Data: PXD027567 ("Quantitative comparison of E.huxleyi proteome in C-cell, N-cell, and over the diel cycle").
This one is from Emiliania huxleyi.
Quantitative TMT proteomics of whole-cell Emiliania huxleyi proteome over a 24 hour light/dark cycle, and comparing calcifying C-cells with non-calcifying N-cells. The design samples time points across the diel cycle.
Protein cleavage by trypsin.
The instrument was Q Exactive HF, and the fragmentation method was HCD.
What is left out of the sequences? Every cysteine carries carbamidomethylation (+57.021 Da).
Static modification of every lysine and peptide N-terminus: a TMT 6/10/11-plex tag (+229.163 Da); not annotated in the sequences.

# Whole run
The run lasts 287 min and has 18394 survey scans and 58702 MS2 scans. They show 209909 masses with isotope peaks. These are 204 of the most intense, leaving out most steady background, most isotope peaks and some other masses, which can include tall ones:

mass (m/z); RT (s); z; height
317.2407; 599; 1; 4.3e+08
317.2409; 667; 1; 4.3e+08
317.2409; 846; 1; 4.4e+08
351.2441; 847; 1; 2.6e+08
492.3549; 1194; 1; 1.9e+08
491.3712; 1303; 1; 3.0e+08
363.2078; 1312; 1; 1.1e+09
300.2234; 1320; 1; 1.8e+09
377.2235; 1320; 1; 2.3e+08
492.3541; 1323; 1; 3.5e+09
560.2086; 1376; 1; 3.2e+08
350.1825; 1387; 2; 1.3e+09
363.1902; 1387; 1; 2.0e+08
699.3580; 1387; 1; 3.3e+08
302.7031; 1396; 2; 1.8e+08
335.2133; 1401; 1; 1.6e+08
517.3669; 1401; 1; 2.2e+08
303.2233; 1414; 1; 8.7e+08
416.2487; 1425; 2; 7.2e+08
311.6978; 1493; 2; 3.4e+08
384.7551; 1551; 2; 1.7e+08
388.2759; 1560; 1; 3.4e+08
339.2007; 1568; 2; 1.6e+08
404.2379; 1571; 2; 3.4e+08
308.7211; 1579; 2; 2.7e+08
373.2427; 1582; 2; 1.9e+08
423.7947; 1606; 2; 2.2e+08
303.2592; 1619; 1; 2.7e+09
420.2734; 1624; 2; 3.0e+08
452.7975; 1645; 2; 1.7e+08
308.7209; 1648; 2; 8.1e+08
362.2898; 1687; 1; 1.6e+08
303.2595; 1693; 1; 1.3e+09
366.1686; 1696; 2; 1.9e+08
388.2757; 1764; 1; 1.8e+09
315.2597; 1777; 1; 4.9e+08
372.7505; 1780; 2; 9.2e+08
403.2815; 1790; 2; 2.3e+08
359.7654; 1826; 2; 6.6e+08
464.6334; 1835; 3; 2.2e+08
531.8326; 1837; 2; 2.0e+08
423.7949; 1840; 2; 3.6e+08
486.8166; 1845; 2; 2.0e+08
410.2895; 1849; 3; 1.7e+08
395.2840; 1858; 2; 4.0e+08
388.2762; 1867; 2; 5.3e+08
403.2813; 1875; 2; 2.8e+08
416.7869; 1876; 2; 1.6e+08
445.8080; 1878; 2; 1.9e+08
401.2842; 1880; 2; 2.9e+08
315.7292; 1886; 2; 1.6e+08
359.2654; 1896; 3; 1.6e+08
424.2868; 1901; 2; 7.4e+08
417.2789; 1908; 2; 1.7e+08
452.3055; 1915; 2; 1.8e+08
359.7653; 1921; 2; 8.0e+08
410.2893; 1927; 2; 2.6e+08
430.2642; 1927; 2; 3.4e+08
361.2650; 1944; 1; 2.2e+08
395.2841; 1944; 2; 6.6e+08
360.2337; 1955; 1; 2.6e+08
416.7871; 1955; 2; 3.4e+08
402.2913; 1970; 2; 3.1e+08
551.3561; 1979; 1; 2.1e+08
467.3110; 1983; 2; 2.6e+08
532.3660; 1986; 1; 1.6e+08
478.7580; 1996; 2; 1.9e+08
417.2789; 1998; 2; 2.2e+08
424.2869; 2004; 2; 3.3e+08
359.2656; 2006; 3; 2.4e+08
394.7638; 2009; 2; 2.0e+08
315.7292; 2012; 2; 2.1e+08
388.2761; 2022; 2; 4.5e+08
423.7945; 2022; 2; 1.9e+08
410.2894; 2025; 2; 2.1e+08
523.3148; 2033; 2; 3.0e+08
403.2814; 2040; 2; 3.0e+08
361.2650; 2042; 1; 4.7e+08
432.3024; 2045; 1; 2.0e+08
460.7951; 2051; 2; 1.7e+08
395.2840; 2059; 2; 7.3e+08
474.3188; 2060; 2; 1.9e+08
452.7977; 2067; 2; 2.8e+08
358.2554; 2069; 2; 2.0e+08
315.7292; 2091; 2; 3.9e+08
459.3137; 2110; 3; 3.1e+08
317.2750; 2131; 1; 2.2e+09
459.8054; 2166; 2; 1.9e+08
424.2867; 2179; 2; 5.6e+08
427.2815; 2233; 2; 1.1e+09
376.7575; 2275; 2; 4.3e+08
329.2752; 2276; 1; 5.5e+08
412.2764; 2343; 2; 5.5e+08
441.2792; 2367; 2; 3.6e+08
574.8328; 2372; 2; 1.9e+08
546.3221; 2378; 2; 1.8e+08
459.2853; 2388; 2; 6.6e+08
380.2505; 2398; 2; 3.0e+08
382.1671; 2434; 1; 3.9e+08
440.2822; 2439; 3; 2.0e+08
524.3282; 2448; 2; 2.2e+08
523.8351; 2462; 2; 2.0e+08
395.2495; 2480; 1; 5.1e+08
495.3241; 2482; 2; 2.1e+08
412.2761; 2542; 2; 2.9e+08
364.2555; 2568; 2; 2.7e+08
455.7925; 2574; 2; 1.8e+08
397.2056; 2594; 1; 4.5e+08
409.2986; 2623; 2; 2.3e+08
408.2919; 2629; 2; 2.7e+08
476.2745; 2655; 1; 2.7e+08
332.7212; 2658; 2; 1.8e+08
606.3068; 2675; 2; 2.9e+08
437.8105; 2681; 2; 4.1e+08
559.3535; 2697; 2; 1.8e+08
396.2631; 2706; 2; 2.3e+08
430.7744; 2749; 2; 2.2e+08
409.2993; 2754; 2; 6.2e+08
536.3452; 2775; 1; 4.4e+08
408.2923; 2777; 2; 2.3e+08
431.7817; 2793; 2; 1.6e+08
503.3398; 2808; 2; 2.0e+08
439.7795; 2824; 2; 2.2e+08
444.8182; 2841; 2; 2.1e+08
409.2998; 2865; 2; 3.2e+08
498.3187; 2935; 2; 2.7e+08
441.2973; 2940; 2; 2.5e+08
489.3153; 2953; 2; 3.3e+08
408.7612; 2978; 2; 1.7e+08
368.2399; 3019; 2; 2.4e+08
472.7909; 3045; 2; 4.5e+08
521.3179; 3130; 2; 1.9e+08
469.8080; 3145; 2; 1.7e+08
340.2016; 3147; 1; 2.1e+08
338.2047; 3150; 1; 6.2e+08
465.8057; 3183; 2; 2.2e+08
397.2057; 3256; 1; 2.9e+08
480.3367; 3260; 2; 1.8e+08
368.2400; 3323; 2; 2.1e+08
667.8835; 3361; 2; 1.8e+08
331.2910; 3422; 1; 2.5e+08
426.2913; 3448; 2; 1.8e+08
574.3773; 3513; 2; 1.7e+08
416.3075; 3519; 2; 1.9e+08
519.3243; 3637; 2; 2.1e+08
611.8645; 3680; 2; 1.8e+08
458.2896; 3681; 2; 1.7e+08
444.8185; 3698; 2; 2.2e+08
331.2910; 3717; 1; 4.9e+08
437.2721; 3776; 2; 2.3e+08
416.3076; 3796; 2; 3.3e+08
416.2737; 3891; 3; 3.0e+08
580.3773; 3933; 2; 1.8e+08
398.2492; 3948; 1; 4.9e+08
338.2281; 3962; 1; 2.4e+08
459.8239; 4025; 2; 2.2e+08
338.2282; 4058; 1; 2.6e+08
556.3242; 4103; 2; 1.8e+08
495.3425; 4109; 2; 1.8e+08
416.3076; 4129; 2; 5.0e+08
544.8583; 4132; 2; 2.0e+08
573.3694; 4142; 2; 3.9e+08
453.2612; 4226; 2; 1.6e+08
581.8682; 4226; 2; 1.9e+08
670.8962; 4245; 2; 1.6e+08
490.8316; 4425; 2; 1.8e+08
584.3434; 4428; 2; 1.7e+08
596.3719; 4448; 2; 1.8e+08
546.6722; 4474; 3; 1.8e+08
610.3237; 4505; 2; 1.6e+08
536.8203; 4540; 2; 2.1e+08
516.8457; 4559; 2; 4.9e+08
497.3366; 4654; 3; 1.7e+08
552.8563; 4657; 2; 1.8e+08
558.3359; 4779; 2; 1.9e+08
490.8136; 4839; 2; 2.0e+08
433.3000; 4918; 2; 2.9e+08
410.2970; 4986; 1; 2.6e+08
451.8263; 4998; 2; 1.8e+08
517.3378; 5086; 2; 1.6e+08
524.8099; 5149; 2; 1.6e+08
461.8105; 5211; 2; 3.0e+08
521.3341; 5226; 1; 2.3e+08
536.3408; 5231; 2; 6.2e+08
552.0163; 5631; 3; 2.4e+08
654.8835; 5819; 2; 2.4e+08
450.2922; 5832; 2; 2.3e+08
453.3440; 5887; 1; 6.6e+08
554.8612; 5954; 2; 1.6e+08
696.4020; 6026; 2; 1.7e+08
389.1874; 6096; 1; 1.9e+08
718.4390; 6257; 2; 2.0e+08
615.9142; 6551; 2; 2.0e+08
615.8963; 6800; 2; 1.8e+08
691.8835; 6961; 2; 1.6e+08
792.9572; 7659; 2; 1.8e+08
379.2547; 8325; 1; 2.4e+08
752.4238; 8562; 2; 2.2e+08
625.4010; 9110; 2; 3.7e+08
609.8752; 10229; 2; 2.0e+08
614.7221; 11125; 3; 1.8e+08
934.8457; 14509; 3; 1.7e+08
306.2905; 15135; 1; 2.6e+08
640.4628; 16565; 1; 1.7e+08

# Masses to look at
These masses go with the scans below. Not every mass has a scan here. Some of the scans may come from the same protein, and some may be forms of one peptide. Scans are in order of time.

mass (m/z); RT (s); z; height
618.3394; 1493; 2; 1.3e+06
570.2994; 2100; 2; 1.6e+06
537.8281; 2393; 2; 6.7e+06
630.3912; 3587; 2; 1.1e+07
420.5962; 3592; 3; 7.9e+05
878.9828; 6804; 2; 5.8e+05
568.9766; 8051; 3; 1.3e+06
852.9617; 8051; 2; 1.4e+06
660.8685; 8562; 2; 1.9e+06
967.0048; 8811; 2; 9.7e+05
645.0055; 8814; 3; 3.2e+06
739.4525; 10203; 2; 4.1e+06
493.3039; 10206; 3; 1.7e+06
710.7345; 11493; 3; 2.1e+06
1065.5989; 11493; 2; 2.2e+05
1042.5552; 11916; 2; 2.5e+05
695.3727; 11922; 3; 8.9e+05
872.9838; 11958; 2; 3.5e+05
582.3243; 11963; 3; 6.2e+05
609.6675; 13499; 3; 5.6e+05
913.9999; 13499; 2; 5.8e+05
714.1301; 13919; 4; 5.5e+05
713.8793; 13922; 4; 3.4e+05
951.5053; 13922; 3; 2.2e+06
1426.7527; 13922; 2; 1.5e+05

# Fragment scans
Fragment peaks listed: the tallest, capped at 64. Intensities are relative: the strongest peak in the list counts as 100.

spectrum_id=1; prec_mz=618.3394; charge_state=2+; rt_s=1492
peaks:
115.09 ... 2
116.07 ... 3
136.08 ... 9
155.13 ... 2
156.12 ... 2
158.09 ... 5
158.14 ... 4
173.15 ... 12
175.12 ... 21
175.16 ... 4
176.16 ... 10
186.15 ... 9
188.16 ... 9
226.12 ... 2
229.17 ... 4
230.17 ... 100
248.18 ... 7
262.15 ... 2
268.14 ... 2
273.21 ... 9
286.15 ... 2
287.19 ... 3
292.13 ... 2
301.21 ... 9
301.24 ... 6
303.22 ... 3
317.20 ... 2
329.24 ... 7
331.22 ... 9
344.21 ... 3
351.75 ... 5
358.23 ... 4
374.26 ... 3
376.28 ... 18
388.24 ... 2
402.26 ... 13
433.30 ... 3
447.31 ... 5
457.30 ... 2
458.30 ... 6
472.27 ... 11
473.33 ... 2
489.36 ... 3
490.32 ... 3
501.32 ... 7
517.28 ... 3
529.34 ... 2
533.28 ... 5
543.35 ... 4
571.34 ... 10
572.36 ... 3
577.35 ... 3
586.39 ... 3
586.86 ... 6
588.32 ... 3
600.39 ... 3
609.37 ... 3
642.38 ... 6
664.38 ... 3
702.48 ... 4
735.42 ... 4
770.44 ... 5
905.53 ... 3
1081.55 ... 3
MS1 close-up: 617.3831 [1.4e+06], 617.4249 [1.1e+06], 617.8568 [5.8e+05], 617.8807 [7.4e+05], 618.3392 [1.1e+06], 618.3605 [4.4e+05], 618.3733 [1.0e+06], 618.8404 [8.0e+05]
Assignments:
- 175.12: y1
- 301.21: b1
- 358.23: b2
- 472.27: b3
- 571.34: b4
- 642.38: b5
- 770.44: b6
- 158.09: y1-NH3
- 286.15: y2-NH3
- 273.21: a1
- 543.35: a4
- 136.08: imm Y
- 230.17: tag ion
Peptide call: AGNVAQYQR
Reliability: 0.90
From: Guanylate-binding protein N-terminal domain-containing protein (EHUX00137_LOCUS37742, A0A7S3TFN0)

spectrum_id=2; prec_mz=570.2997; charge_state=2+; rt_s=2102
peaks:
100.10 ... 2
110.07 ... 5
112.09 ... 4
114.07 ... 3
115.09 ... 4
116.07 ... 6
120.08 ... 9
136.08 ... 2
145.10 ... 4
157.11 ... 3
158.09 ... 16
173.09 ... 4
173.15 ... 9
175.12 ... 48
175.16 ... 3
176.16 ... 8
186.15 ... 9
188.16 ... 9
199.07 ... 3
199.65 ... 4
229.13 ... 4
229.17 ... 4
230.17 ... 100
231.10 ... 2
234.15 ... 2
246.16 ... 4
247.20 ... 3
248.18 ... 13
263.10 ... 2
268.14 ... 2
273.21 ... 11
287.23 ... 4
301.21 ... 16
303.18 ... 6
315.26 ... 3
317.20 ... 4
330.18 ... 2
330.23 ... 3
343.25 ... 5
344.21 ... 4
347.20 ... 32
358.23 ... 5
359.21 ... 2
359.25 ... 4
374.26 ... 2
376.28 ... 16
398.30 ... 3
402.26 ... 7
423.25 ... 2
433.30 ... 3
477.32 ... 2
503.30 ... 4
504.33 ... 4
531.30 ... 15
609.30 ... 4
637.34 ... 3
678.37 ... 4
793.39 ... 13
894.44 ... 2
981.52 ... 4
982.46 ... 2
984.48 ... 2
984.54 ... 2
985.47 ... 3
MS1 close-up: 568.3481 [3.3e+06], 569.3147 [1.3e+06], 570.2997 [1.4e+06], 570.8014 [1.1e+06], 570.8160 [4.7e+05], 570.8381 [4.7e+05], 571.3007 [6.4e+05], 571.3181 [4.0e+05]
Assignments:
- 175.12: y1
- 246.16: y2
- 347.20: y3
- 609.30: y5
- 301.21: b1
- 402.26: b2
- 531.30: b3
- 678.37: b4
- 793.39: b5
- 894.44: b6
- 157.11: y1-H2O
- 158.09: y1-NH3
- 229.13: y2-NH3
- 330.18: y3-NH3
- 273.21: a1
- 374.26: a2
- 503.30: a3
- 112.09: imm R-NH3
- 120.08: imm F
- 230.17: tag ion
Peptide call: ATEFDTAR
Reliability: 0.99
From: Guanylate-binding protein N-terminal domain-containing protein (EHUX00137_LOCUS37742, A0A7S3TFN0)

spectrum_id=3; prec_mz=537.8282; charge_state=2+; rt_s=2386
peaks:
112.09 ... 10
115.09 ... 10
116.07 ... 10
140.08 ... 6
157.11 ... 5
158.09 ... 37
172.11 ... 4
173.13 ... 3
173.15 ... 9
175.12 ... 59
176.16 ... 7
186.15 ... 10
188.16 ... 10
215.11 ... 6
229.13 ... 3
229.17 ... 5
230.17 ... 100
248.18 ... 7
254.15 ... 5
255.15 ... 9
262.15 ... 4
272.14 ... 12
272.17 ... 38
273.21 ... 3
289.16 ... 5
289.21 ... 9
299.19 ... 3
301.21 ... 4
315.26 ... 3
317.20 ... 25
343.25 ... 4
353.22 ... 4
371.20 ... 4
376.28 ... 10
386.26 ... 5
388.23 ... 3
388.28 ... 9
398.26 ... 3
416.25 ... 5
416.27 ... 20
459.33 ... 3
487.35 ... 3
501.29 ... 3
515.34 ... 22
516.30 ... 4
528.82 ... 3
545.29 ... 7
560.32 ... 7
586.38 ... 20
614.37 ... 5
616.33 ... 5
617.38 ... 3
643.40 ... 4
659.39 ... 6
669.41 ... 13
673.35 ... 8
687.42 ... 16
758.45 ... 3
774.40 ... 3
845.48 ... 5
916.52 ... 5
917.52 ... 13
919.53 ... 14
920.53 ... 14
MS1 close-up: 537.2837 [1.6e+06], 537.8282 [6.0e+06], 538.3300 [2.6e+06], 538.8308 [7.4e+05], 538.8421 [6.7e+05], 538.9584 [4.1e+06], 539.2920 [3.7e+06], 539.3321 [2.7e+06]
Assignments:
- 175.12: y1
- 289.16: y3
- 388.23: y4
- 560.32: y6
- 659.39: y7
- 758.45: y8
- 317.20: b1
- 416.27: b2
- 515.34: b3
- 586.38: b4
- 687.42: b5
- 157.11: y1-H2O
- 158.09: y1-NH3
- 215.11: y2-NH3
- 272.14: y3-NH3
- 371.20: y4-NH3
- 398.26: b2-H2O
- 669.41: b5-H2O
- 289.21: a1
- 388.28: a2
- 487.35: a3
- 528.82: p-H2O 2+
- 112.09: imm R-NH3
- 230.17: tag ion
Peptide call: SVVATVGGR
Reliability: 0.99
From: Guanylate-binding protein N-terminal domain-containing protein (EHUX00137_LOCUS37742, A0A7S3TFN0)

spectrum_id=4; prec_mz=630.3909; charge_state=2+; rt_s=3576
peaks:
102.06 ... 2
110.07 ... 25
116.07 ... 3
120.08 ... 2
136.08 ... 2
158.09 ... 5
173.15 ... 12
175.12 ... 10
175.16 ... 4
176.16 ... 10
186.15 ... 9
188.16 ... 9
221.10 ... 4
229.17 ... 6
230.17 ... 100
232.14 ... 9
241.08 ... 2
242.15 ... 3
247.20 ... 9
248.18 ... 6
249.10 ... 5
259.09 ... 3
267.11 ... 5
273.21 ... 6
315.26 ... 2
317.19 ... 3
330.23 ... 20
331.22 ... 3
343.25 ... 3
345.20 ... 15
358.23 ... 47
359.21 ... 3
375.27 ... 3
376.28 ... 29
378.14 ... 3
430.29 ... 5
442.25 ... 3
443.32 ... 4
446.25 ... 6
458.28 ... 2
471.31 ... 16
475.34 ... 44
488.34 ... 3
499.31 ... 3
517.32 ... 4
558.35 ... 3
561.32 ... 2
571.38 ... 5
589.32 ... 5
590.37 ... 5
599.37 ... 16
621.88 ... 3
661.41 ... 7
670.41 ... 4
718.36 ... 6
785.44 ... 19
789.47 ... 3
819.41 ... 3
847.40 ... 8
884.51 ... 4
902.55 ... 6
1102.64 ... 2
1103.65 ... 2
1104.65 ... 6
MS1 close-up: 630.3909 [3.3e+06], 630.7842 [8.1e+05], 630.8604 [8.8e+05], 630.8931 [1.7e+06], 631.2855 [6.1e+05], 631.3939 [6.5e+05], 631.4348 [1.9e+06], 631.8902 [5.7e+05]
Assignments:
- 376.28: y1
- 475.34: y2
- 590.37: y3
- 661.41: y4
- 789.47: y5
- 902.55: y6
- 358.23: b1
- 471.31: b2
- 599.37: b3
- 670.41: b4
- 785.44: b5
- 884.51: b6
- 330.23: a1
- 443.32: a2
- 571.38: a3
- 621.88: p-NH3 2+
- 230.17: tag ion
Peptide call: QLQADVK
Reliability: 0.99
From: Guanylate-binding protein N-terminal domain-containing protein (EHUX00137_LOCUS37742, A0A7S3TFN0)

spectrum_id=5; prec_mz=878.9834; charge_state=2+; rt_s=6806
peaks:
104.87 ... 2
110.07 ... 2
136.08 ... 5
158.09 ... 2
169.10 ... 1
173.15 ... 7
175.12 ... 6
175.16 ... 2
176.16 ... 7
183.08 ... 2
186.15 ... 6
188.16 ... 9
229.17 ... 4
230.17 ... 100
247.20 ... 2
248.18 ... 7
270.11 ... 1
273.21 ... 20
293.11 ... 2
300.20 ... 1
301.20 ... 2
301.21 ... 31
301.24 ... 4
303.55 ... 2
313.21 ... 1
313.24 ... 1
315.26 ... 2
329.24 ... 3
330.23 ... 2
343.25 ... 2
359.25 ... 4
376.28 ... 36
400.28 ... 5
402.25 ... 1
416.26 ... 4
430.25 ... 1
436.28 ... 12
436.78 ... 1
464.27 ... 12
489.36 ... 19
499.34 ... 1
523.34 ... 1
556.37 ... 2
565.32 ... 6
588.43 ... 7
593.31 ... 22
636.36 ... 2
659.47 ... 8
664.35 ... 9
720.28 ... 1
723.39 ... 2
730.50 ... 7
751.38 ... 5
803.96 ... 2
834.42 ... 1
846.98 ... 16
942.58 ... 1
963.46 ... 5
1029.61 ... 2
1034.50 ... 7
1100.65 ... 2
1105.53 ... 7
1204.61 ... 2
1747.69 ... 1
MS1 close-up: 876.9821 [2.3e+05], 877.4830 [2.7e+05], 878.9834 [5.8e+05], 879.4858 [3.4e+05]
Assignments:
- 376.28: y1
- 489.36: y2
- 588.43: y3
- 659.47: y4
- 730.50: y5
- 301.21: b1
- 464.27: b2
- 593.31: b3
- 664.35: b4
- 751.38: b5
- 359.25: y1-NH3
- 942.58: y7-CH4SO
- 1029.61: y8-CH4SO
- 1100.65: y9-CH4SO
- 834.42: b6-CH4SO
- 963.46: b7-CH4SO
- 1034.50: b8-CH4SO
- 1105.53: b9-CH4SO
- 1204.61: b10-CH4SO
- 273.21: a1
- 436.28: a2
- 565.32: a3
- 636.36: a4
- 723.39: a5
- 846.98: p-CH4SO 2+
- 293.11: internal YE
- 136.08: imm Y
- 230.17: tag ion
Peptide call: AYEASM(ox)EAAVLK
Reliability: 0.99
From: Guanylate-binding protein N-terminal domain-containing protein (EHUX00137_LOCUS37742, A0A7S3TFN0)

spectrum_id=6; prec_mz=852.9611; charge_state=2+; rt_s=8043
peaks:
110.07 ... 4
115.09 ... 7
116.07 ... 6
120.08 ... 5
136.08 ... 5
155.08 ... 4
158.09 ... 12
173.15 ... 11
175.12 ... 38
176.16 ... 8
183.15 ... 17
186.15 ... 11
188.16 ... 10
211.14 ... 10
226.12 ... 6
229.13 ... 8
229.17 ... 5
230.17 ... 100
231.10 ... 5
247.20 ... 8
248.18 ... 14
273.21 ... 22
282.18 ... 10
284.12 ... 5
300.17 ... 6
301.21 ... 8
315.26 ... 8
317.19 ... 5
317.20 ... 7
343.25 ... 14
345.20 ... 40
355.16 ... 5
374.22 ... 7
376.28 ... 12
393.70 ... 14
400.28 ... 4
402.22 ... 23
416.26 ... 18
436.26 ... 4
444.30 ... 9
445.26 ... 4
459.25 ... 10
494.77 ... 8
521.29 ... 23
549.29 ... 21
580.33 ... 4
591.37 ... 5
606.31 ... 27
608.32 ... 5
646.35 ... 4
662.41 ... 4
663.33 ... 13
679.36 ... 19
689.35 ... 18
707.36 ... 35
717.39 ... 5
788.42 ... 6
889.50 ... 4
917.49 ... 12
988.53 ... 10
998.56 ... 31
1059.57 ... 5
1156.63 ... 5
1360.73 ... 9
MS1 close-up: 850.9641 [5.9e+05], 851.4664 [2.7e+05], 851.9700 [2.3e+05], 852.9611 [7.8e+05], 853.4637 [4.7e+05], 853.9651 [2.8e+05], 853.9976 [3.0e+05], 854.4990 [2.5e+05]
Assignments:
- 175.12: y1
- 317.19: y3
- 416.26: y4
- 646.35: y6
- 717.39: y7
- 788.42: y8
- 998.56: y10
- 1156.63: y12
- 1360.73: y14
- 345.20: b1
- 402.22: b2
- 549.29: b3
- 606.31: b4
- 707.36: b5
- 917.49: b7
- 988.53: b8
- 1059.57: b9
- 158.09: y1-NH3
- 229.13: y2-NH3
- 300.17: y3-NH3
- 689.35: b5-H2O
- 317.20: a1
- 374.22: a2
- 521.29: a3
- 679.36: a5
- 889.50: a7
- 183.15: internal PI-CO
- 211.14: internal PI
- 231.10: internal TE
- 282.18: internal PIA
- 120.08: imm F
- 230.17: tag ion
Peptide call: DGFGTPIAATEVAAR
Reliability: 0.99
From: Guanylate-binding protein N-terminal domain-containing protein (EHUX00137_LOCUS37742, A0A7S3TFN0)

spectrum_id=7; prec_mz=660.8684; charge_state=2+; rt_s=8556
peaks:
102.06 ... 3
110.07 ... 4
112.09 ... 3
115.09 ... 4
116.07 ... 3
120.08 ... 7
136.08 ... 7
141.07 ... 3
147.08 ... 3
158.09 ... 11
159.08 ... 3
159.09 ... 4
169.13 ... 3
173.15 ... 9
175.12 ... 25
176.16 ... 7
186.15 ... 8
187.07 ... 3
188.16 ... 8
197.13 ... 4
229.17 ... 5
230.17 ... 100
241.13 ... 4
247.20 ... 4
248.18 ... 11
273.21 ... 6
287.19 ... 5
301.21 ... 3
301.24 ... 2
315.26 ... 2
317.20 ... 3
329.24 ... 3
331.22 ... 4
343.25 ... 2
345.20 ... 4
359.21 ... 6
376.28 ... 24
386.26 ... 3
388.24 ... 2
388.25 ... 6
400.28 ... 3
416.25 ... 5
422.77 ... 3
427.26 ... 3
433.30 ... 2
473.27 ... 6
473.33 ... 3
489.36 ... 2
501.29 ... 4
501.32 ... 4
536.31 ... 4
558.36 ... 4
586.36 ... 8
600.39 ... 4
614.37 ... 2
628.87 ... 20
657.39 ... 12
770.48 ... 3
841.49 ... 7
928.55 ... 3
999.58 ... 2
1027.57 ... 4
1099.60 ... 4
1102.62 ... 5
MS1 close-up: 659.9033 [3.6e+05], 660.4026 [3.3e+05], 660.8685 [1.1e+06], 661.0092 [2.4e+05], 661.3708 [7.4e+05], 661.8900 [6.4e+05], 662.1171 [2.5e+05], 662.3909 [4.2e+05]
Assignments:
- 175.12: y1
- 416.25: b1
- 473.27: b2
- 586.36: b3
- 657.39: b4
- 770.48: b5
- 928.55: b7
- 999.58: b8
- 158.09: y1-NH3
- 841.49: y9-CH4SO
- 388.25: a1
- 558.36: a3
- 628.87: p-CH4SO 2+
- 112.09: imm R-NH3
- 159.09: imm W
- 230.17: tag ion
Peptide call: WGLALTGAM(ox)R
Reliability: 0.90
From: Guanylate-binding protein N-terminal domain-containing protein (EHUX00137_LOCUS37742, A0A7S3TFN0)

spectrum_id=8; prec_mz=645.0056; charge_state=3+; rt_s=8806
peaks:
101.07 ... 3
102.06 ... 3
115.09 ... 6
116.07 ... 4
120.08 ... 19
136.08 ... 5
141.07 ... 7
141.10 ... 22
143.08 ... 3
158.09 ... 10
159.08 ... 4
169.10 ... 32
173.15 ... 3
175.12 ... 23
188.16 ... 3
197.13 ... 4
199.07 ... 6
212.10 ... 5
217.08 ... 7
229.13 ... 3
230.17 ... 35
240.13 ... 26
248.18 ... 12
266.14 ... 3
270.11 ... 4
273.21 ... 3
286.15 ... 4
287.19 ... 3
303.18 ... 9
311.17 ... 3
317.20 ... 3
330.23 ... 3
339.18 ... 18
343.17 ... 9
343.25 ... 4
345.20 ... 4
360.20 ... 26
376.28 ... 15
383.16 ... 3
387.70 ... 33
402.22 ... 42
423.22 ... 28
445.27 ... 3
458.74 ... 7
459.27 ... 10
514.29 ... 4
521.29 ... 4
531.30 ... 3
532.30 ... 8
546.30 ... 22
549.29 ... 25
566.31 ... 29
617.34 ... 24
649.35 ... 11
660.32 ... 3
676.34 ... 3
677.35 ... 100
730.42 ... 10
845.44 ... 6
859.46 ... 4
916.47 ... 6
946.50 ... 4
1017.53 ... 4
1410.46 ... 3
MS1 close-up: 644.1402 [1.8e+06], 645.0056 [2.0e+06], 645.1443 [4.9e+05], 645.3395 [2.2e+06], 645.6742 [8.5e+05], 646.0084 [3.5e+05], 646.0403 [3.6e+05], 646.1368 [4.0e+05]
Assignments:
- 175.12: y1
- 303.18: y3
- 360.20: y4
- 459.27: y5
- 546.30: y6
- 617.34: y7
- 730.42: y8
- 859.46: y9
- 946.50: y10
- 1017.53: y11
- 287.19: b1
- 402.22: b2
- 549.29: b3
- 677.35: b4
- 845.44: b6
- 916.47: b7
- 158.09: y1-NH3
- 229.13: y2-NH3
- 286.15: y3-NH3
- 343.17: y4-NH3
- 660.32: b4-NH3
- 521.29: a3
- 649.35: a4
- 115.09: internal AA-CO
- 141.07: internal AS-H2O
- 141.10: internal PA-CO
- 143.08: internal AA
- 159.08: internal AS
- 169.10: internal PA
- 199.07: internal SE-H2O
- 217.08: internal SE
- 240.13: internal PAA
- 311.17: internal PAAA
- 101.07: imm Q
- 102.06: imm E
- 120.08: imm F
- 230.17: tag ion
Peptide call: GDFQPAAASELASVGGAR
Reliability: 0.99
From: Guanylate-binding protein N-terminal domain-containing protein (EHUX00137_LOCUS37742, A0A7S3TFN0)

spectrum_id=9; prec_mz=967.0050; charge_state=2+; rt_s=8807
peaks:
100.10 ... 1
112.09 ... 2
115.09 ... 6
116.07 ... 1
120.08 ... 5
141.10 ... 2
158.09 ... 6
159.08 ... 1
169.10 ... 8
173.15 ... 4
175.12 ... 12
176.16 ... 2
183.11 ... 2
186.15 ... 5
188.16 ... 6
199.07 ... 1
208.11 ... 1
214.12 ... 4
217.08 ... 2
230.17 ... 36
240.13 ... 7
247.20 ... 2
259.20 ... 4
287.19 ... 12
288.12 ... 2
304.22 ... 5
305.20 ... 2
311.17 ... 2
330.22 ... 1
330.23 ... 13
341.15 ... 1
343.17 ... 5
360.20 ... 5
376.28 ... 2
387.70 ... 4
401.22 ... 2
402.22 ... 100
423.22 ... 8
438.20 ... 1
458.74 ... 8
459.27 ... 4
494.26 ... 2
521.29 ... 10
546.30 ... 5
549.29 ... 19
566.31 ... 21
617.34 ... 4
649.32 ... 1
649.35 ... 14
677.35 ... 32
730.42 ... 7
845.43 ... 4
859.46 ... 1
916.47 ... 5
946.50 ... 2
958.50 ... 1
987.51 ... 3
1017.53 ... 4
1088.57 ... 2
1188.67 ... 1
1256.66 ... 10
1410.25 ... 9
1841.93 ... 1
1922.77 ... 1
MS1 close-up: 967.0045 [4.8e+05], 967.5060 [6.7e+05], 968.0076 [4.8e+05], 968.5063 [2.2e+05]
The same neutral mass as scan 8, in a different charge state and at about the same time. The peaks in common include that scan's y4, y5, y6, y7, y8, y9, y10 and y11.
Assignments:
- 175.12: y1
- 360.20: y4
- 459.27: y5
- 546.30: y6
- 617.34: y7
- 730.42: y8
- 859.46: y9
- 946.50: y10
- 1017.53: y11
- 1088.57: y12
- 1256.66: y14
- 287.19: b1
- 402.22: b2
- 549.29: b3
- 677.35: b4
- 845.43: b6
- 916.47: b7
- 987.51: b8
- 158.09: y1-NH3
- 343.17: y4-NH3
- 259.20: a1
- 521.29: a3
- 649.35: a4
- 958.50: p-NH3 2+
- 141.10: internal PA-CO
- 159.08: internal AS
- 169.10: internal PA
- 199.07: internal SE-H2O
- 214.12: internal AAA
- 217.08: internal SE
- 240.13: internal PAA
- 288.12: internal ASE
- 311.17: internal PAAA
- 112.09: imm R-NH3
- 120.08: imm F
- 230.17: tag ion
Peptide call: GDFQPAAASELASVGGAR
Reliability: 0.99
From: Guanylate-binding protein N-terminal domain-containing protein (EHUX00137_LOCUS37742, A0A7S3TFN0)

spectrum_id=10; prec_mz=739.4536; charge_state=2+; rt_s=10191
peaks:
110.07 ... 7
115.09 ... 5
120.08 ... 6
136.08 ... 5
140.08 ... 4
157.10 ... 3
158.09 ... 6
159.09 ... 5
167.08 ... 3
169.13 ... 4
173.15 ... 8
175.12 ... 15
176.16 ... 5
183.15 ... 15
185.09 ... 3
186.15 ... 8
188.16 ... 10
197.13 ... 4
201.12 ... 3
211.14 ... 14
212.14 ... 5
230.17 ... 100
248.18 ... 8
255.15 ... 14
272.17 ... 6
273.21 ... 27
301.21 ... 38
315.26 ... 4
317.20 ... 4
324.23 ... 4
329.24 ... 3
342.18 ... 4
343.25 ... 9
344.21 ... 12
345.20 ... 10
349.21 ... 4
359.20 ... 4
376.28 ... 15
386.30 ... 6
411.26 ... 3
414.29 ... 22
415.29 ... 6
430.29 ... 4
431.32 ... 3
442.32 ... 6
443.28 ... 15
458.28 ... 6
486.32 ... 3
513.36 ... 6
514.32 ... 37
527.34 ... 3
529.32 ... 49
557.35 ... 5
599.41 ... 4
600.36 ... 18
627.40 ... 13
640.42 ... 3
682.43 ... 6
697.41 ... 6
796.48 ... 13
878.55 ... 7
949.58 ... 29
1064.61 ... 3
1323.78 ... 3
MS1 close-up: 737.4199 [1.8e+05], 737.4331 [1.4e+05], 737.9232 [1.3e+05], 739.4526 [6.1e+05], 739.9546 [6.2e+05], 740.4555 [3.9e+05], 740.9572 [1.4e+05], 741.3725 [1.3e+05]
Assignments:
- 175.12: y1
- 272.17: y2
- 359.20: y3
- 682.43: y6
- 878.55: y8
- 949.58: y9
- 1064.61: y10
- 301.21: b1
- 414.29: b2
- 529.32: b3
- 600.36: b4
- 697.41: b5
- 796.48: b6
- 158.09: y1-NH3
- 255.15: y2-NH3
- 342.18: y3-NH3
- 273.21: a1
- 386.30: a2
- 324.23: internal PLI
- 411.26: internal PLIS
- 230.17: tag ion
Peptide call: ALDAPVPLISPR
Reliability: 0.99
From: Guanylate-binding protein N-terminal domain-containing protein (EHUX00137_LOCUS37742, A0A7S3TFN0)

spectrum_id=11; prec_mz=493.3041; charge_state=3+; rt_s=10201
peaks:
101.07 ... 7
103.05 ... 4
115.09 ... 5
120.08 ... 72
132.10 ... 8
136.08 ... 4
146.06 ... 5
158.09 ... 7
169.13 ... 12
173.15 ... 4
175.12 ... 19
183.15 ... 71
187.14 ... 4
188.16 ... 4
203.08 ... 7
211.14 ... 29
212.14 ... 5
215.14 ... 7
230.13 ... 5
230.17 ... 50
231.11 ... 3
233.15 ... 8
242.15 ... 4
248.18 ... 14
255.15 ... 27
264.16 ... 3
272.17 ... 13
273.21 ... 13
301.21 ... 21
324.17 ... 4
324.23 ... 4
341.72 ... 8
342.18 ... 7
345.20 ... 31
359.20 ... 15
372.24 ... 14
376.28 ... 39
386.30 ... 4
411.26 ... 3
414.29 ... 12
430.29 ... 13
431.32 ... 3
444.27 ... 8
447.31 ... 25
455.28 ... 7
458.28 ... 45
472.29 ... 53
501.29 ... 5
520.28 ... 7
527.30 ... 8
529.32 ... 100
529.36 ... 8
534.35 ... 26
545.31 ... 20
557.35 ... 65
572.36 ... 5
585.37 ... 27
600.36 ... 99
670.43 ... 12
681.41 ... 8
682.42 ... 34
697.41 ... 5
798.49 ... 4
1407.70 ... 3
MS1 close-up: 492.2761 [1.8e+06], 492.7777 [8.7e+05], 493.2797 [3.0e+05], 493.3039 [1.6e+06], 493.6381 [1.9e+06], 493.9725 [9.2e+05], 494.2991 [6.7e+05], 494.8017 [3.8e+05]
The same neutral mass as scan 10, in a different charge state and at about the same time. Recurring here: scan 10's b2, b3, b4, b5, y1, y2, y3 and y6.
Assignments:
- 175.12: y1
- 272.17: y2
- 359.20: y3
- 472.29: y4
- 585.37: y5
- 682.42: y6
- 341.72: y6 2+
- 301.21: b1
- 414.29: b2
- 529.32: b3
- 600.36: b4
- 697.41: b5
- 158.09: y1-NH3
- 255.15: y2-NH3
- 342.18: y3-NH3
- 273.21: a1
- 386.30: a2
- 572.36: a4
- 324.23: internal PLI
- 411.26: internal PLIS
- 230.17: tag ion
Peptide call: ALDAPVPLISPR
Reliability: 0.99
From: Guanylate-binding protein N-terminal domain-containing protein (EHUX00137_LOCUS37742, A0A7S3TFN0)

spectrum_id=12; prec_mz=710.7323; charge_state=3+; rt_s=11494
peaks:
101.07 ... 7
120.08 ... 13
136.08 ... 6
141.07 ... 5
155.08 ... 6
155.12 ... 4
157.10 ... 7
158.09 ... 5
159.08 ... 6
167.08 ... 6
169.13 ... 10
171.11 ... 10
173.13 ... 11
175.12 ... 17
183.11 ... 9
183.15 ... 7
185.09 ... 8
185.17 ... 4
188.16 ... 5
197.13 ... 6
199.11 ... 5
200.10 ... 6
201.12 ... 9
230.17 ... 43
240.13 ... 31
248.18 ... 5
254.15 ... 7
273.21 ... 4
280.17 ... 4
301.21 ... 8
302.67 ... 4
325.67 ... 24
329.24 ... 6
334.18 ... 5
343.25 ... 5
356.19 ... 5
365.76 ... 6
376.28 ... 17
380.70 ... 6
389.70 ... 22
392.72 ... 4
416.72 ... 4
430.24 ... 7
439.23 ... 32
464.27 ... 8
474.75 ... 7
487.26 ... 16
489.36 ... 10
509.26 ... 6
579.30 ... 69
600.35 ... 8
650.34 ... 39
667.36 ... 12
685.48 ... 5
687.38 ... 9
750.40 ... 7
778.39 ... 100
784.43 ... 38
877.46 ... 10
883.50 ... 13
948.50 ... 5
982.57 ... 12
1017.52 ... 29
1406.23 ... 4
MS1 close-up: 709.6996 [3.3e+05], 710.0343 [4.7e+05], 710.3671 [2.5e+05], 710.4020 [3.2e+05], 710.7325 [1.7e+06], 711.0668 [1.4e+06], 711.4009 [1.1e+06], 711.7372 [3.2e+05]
Assignments:
- 175.12: y1
- 430.24: y4
- 487.26: y5
- 600.35: y6
- 687.38: y7
- 784.43: y8
- 392.72: y8 2+
- 883.50: y9
- 982.57: y10
- 301.21: b1
- 464.27: b2
- 579.30: b3
- 650.34: b4
- 778.39: b5
- 877.46: b6
- 948.50: b7
- 158.09: y1-NH3
- 356.19: y3-NH3
- 1017.52: b8-H2O
- 273.21: a1
- 750.40: a5
- 141.07: internal AS-H2O
- 155.08: internal GP
- 157.10: internal PS-CO
- 159.08: internal AS
- 167.08: internal PS-H2O
- 169.13: internal VP-CO
- 171.11: internal VA
- 173.13: internal SL-CO
- 183.11: internal SL-H2O
- 185.09: internal PS
- 197.13: internal VP
- 199.11: internal PT
- 200.10: internal AQ
- 201.12: internal SL
- 101.07: imm Q
- 136.08: imm Y
- 230.17: tag ion
Peptide call: AYDAQVASLVVPSLGGPTR
Reliability: 0.99
From: Guanylate-binding protein N-terminal domain-containing protein (EHUX00137_LOCUS37742, A0A7S3TFN0)

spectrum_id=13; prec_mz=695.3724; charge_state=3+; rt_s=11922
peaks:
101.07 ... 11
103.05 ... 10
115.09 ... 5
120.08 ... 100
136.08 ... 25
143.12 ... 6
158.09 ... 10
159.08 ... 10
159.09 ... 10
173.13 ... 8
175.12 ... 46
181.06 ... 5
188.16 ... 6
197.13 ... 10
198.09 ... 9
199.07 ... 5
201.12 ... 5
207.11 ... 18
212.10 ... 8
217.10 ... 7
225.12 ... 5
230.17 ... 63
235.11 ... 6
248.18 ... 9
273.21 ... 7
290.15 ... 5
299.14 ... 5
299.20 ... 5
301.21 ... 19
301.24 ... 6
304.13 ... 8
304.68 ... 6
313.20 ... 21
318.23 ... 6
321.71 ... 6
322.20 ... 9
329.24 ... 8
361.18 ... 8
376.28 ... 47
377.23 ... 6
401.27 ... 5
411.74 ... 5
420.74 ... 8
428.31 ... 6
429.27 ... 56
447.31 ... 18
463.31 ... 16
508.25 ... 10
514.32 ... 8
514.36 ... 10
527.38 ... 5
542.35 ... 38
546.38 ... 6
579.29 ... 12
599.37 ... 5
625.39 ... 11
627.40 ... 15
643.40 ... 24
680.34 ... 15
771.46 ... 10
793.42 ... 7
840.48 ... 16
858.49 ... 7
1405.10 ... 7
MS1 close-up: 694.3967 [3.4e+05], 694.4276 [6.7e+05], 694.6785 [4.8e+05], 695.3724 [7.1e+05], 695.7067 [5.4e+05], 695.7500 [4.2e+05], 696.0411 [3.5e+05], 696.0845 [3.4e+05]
Assignments:
- 175.12: y1
- 290.15: y2
- 361.18: y3
- 508.25: y4
- 579.29: y5
- 680.34: y6
- 793.42: y7
- 301.21: b1
- 429.27: b2
- 542.35: b3
- 643.40: b4
- 771.46: b5
- 858.49: b6
- 158.09: y1-NH3
- 625.39: b4-H2O
- 840.48: b6-H2O
- 273.21: a1
- 401.27: a2
- 514.36: a3
- 159.08: internal SA
- 207.11: internal SF-CO
- 217.10: internal SF-H2O
- 235.11: internal SF
- 101.07: imm Q
- 120.08: imm F
- 230.17: tag ion
Peptide call: AQLTQSFSAQLTAFADR
Reliability: 0.99
From: Guanylate-binding protein N-terminal domain-containing protein (EHUX00137_LOCUS37742, A0A7S3TFN0)

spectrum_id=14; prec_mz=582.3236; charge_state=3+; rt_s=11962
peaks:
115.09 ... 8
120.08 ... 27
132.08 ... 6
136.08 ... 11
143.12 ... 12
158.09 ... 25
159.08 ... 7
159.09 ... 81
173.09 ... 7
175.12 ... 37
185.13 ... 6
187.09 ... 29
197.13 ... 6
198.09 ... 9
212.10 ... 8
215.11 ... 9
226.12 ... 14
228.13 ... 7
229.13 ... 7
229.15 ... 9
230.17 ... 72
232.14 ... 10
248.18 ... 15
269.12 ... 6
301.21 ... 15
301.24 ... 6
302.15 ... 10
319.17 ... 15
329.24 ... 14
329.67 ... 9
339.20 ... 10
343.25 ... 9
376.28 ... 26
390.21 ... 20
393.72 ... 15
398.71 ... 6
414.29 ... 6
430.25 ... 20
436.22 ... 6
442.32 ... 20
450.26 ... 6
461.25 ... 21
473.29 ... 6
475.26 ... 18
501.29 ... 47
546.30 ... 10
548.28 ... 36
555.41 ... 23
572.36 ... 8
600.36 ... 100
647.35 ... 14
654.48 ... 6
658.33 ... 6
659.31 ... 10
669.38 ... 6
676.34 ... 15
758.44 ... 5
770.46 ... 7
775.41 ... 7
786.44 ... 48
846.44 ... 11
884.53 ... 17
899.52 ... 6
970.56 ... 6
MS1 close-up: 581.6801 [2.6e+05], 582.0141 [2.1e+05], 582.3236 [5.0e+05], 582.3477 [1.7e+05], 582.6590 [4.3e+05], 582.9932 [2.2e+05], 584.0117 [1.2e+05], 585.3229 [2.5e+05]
Assignments:
- 175.12: y1
- 232.14: y2
- 319.17: y3
- 390.21: y4
- 461.25: y5
- 548.28: y6
- 676.34: y7
- 775.41: y8
- 846.44: y9
- 301.21: b1
- 430.25: b2
- 501.29: b3
- 600.36: b4
- 786.44: b5
- 899.52: b6
- 970.56: b7
- 158.09: y1-NH3
- 215.11: y2-NH3
- 302.15: y3-NH3
- 658.33: y7-H2O
- 659.31: y7-NH3
- 329.67: y7-H2O 2+
- 473.29: a3
- 572.36: a4
- 758.44: a5
- 159.08: internal SA
- 185.13: internal LA
- 228.13: internal VQ
- 159.09: imm W
- 230.17: tag ion
Peptide call: AEAVWLAVQSAASGR
Reliability: 0.99
From: Guanylate-binding protein N-terminal domain-containing protein (EHUX00137_LOCUS37742, A0A7S3TFN0)

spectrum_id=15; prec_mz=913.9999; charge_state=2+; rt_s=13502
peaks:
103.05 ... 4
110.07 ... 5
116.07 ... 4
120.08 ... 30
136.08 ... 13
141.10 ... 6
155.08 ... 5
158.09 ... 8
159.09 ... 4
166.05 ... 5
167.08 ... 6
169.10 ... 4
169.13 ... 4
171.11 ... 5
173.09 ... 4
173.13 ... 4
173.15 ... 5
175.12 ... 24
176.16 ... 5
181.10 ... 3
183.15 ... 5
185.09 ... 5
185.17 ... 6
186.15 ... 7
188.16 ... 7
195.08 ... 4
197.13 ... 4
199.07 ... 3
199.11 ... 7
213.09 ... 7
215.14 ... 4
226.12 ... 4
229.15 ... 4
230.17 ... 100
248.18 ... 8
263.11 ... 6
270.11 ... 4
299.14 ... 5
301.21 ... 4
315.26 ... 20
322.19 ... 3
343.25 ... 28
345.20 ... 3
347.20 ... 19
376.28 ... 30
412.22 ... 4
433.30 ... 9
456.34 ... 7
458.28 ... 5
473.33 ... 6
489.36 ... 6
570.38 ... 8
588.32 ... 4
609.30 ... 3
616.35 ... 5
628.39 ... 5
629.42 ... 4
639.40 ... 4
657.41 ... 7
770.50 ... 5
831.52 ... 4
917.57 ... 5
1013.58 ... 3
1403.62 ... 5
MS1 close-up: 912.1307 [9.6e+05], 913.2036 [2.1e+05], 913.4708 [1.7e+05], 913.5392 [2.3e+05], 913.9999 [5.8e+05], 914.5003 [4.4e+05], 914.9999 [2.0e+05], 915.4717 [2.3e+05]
Relative to scan 2, the neutral mass is about 687.40 Da heavier. Shared peaks include that scan's y1, y3 and y5.
Assignments:
- 175.12: y1
- 347.20: y3
- 609.30: y5
- 343.25: b1
- 456.34: b2
- 570.38: b3
- 657.41: b4
- 770.50: b5
- 917.57: b6
- 158.09: y1-NH3
- 639.40: b4-H2O
- 315.26: a1
- 629.42: a4
- 120.08: imm F
- 230.17: tag ion
Peptide call: LLNSIFATEFDTAR
Reliability: 0.95
From: Guanylate-binding protein N-terminal domain-containing protein (EHUX00137_LOCUS37742, A0A7S3TFN0)

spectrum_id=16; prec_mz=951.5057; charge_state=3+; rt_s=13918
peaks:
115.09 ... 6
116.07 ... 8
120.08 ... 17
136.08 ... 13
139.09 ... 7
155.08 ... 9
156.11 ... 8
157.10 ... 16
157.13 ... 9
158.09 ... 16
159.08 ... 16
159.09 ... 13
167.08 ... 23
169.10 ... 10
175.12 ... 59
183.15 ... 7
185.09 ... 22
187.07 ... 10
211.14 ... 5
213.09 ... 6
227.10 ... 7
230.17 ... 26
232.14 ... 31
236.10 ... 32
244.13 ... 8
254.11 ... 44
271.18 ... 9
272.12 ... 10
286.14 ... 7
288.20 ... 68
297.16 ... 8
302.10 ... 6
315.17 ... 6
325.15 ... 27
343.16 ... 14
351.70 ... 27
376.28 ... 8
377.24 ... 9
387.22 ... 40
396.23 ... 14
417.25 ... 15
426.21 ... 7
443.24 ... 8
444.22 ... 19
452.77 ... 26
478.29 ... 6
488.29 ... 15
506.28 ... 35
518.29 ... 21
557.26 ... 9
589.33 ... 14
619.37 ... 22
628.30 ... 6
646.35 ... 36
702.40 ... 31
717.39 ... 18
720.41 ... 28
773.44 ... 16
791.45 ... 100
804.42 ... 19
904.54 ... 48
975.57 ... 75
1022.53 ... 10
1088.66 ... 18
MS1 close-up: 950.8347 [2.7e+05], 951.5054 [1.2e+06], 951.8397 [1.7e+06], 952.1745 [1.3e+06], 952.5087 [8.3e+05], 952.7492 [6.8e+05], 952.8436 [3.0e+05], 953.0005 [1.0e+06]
Assignments:
- 175.12: y1
- 288.20: y2
- 417.25: y3
- 518.29: y4
- 589.33: y5
- 646.35: y6
- 717.39: y7
- 804.42: y8
- 1022.53: y10
- 377.24: b1
- 506.28: b2
- 619.37: b3
- 720.41: b4
- 791.45: b5
- 904.54: b6
- 975.57: b7
- 1088.66: b8
- 158.09: y1-NH3
- 271.18: y2-NH3
- 315.17: y6-NH3 2+
- 702.40: b4-H2O
- 773.44: b5-H2O
- 478.29: a2
- 157.10: internal PS-CO
- 159.08: internal SA
- 167.08: internal PS-H2O
- 183.15: internal LP-CO
- 185.09: internal PS
- 187.07: internal DA
- 211.14: internal LP
- 254.11: internal PSS-H2O
- 272.12: internal PSS
- 286.14: internal AVD
- 302.10: internal DAD
- 343.16: internal PSSA
- 557.26: internal PSSAVD
- 120.08: imm F
- 230.17: tag ion
Peptide call: FELTAIALPSSAVDADAFSAGATELR
Reliability: 0.99
From: Guanylate-binding protein N-terminal domain-containing protein (EHUX00137_LOCUS37742, A0A7S3TFN0)

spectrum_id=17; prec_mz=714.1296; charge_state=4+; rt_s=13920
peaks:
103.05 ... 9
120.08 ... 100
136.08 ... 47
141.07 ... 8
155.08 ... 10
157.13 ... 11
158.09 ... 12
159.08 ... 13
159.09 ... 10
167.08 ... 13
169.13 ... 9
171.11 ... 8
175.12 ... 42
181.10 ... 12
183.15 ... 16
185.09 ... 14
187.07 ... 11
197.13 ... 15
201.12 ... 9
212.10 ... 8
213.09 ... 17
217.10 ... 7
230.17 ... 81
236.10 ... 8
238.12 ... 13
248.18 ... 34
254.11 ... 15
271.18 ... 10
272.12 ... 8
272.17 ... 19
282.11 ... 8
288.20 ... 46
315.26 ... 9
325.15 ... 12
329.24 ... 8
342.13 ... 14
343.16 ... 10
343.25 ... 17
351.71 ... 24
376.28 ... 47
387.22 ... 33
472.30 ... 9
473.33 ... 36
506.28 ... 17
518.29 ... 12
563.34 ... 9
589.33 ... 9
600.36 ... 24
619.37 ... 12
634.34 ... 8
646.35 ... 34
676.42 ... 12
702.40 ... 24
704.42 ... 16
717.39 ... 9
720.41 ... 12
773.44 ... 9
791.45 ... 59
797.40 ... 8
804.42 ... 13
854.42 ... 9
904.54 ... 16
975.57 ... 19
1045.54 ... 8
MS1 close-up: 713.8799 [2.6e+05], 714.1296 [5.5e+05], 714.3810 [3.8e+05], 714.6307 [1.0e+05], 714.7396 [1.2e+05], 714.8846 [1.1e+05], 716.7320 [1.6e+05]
Assignments:
- 175.12: y1
- 288.20: y2
- 518.29: y4
- 589.33: y5
- 646.35: y6
- 717.39: y7
- 804.42: y8
- 506.28: b2
- 619.37: b3
- 720.41: b4
- 791.45: b5
- 904.54: b6
- 975.57: b7
- 158.09: y1-NH3
- 271.18: y2-NH3
- 702.40: b4-H2O
- 773.44: b5-H2O
- 254.11: internal PSS-H2O
- 272.12: internal PSS
- 343.16: internal PSSA
- 120.08: imm F
- 230.17: tag ion
Peptide call: FELTAIALPSSAVDADAFSAGATELR with an M+1 precursor
Reliability: 0.99
From: Guanylate-binding protein N-terminal domain-containing protein (EHUX00137_LOCUS37742, A0A7S3TFN0)

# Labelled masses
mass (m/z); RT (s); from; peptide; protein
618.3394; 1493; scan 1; AGNVAQYQR; Guanylate-binding protein N-terminal domain-containing protein (A0A7S3TFN0)
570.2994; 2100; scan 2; ATEFDTAR; Guanylate-binding protein N-terminal domain-containing protein (A0A7S3TFN0)
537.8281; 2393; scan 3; SVVATVGGR; Guanylate-binding protein N-terminal domain-containing protein (A0A7S3TFN0)
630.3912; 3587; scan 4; QLQADVK; Guanylate-binding protein N-terminal domain-containing protein (A0A7S3TFN0)
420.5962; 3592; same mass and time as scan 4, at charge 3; QLQADVK; Guanylate-binding protein N-terminal domain-containing protein (A0A7S3TFN0)
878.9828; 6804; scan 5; AYEASM(ox)EAAVLK; Guanylate-binding protein N-terminal domain-containing protein (A0A7S3TFN0)
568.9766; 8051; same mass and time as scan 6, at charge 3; DGFGTPIAATEVAAR; Guanylate-binding protein N-terminal domain-containing protein (A0A7S3TFN0)
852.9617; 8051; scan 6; DGFGTPIAATEVAAR; Guanylate-binding protein N-terminal domain-containing protein (A0A7S3TFN0)
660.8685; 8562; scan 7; WGLALTGAM(ox)R; Guanylate-binding protein N-terminal domain-containing protein (A0A7S3TFN0)
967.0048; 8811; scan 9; GDFQPAAASELASVGGAR; Guanylate-binding protein N-terminal domain-containing protein (A0A7S3TFN0)
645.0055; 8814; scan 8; GDFQPAAASELASVGGAR; Guanylate-binding protein N-terminal domain-containing protein (A0A7S3TFN0)
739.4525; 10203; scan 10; ALDAPVPLISPR; Guanylate-binding protein N-terminal domain-containing protein (A0A7S3TFN0)
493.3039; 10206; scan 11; ALDAPVPLISPR; Guanylate-binding protein N-terminal domain-containing protein (A0A7S3TFN0)
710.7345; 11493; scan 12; AYDAQVASLVVPSLGGPTR; Guanylate-binding protein N-terminal domain-containing protein (A0A7S3TFN0)
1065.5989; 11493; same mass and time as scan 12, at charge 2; AYDAQVASLVVPSLGGPTR; Guanylate-binding protein N-terminal domain-containing protein (A0A7S3TFN0)
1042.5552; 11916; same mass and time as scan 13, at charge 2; AQLTQSFSAQLTAFADR; Guanylate-binding protein N-terminal domain-containing protein (A0A7S3TFN0)
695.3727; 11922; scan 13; AQLTQSFSAQLTAFADR; Guanylate-binding protein N-terminal domain-containing protein (A0A7S3TFN0)
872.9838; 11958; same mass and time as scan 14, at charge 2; AEAVWLAVQSAASGR; Guanylate-binding protein N-terminal domain-containing protein (A0A7S3TFN0)
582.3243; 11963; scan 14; AEAVWLAVQSAASGR; Guanylate-binding protein N-terminal domain-containing protein (A0A7S3TFN0)
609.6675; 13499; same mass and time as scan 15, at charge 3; LLNSIFATEFDTAR; Guanylate-binding protein N-terminal domain-containing protein (A0A7S3TFN0)
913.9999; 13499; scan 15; LLNSIFATEFDTAR; Guanylate-binding protein N-terminal domain-containing protein (A0A7S3TFN0)
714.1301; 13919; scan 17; FELTAIALPSSAVDADAFSAGATELR with an M+1 precursor; Guanylate-binding protein N-terminal domain-containing protein (A0A7S3TFN0)
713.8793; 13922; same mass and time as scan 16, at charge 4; FELTAIALPSSAVDADAFSAGATELR; Guanylate-binding protein N-terminal domain-containing protein (A0A7S3TFN0)
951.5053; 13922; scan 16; FELTAIALPSSAVDADAFSAGATELR; Guanylate-binding protein N-terminal domain-containing protein (A0A7S3TFN0)
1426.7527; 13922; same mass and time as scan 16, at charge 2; FELTAIALPSSAVDADAFSAGATELR; Guanylate-binding protein N-terminal domain-containing protein (A0A7S3TFN0)

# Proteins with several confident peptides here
- Scans 1, 2, 3, 4, 5, 6, 7, 8, 9, 10, 11, 12, 13, 14, 15, 16 and 17: 14 peptides of Guanylate-binding protein N-terminal domain-containing protein (EHUX00137_LOCUS37742, A0A7S3TFN0). These scans cover residues 23-61, 67-80, 214-239, 248-277, 292-303, 360-366, 395-403, 413-448 and 479-488 of its 546 residues.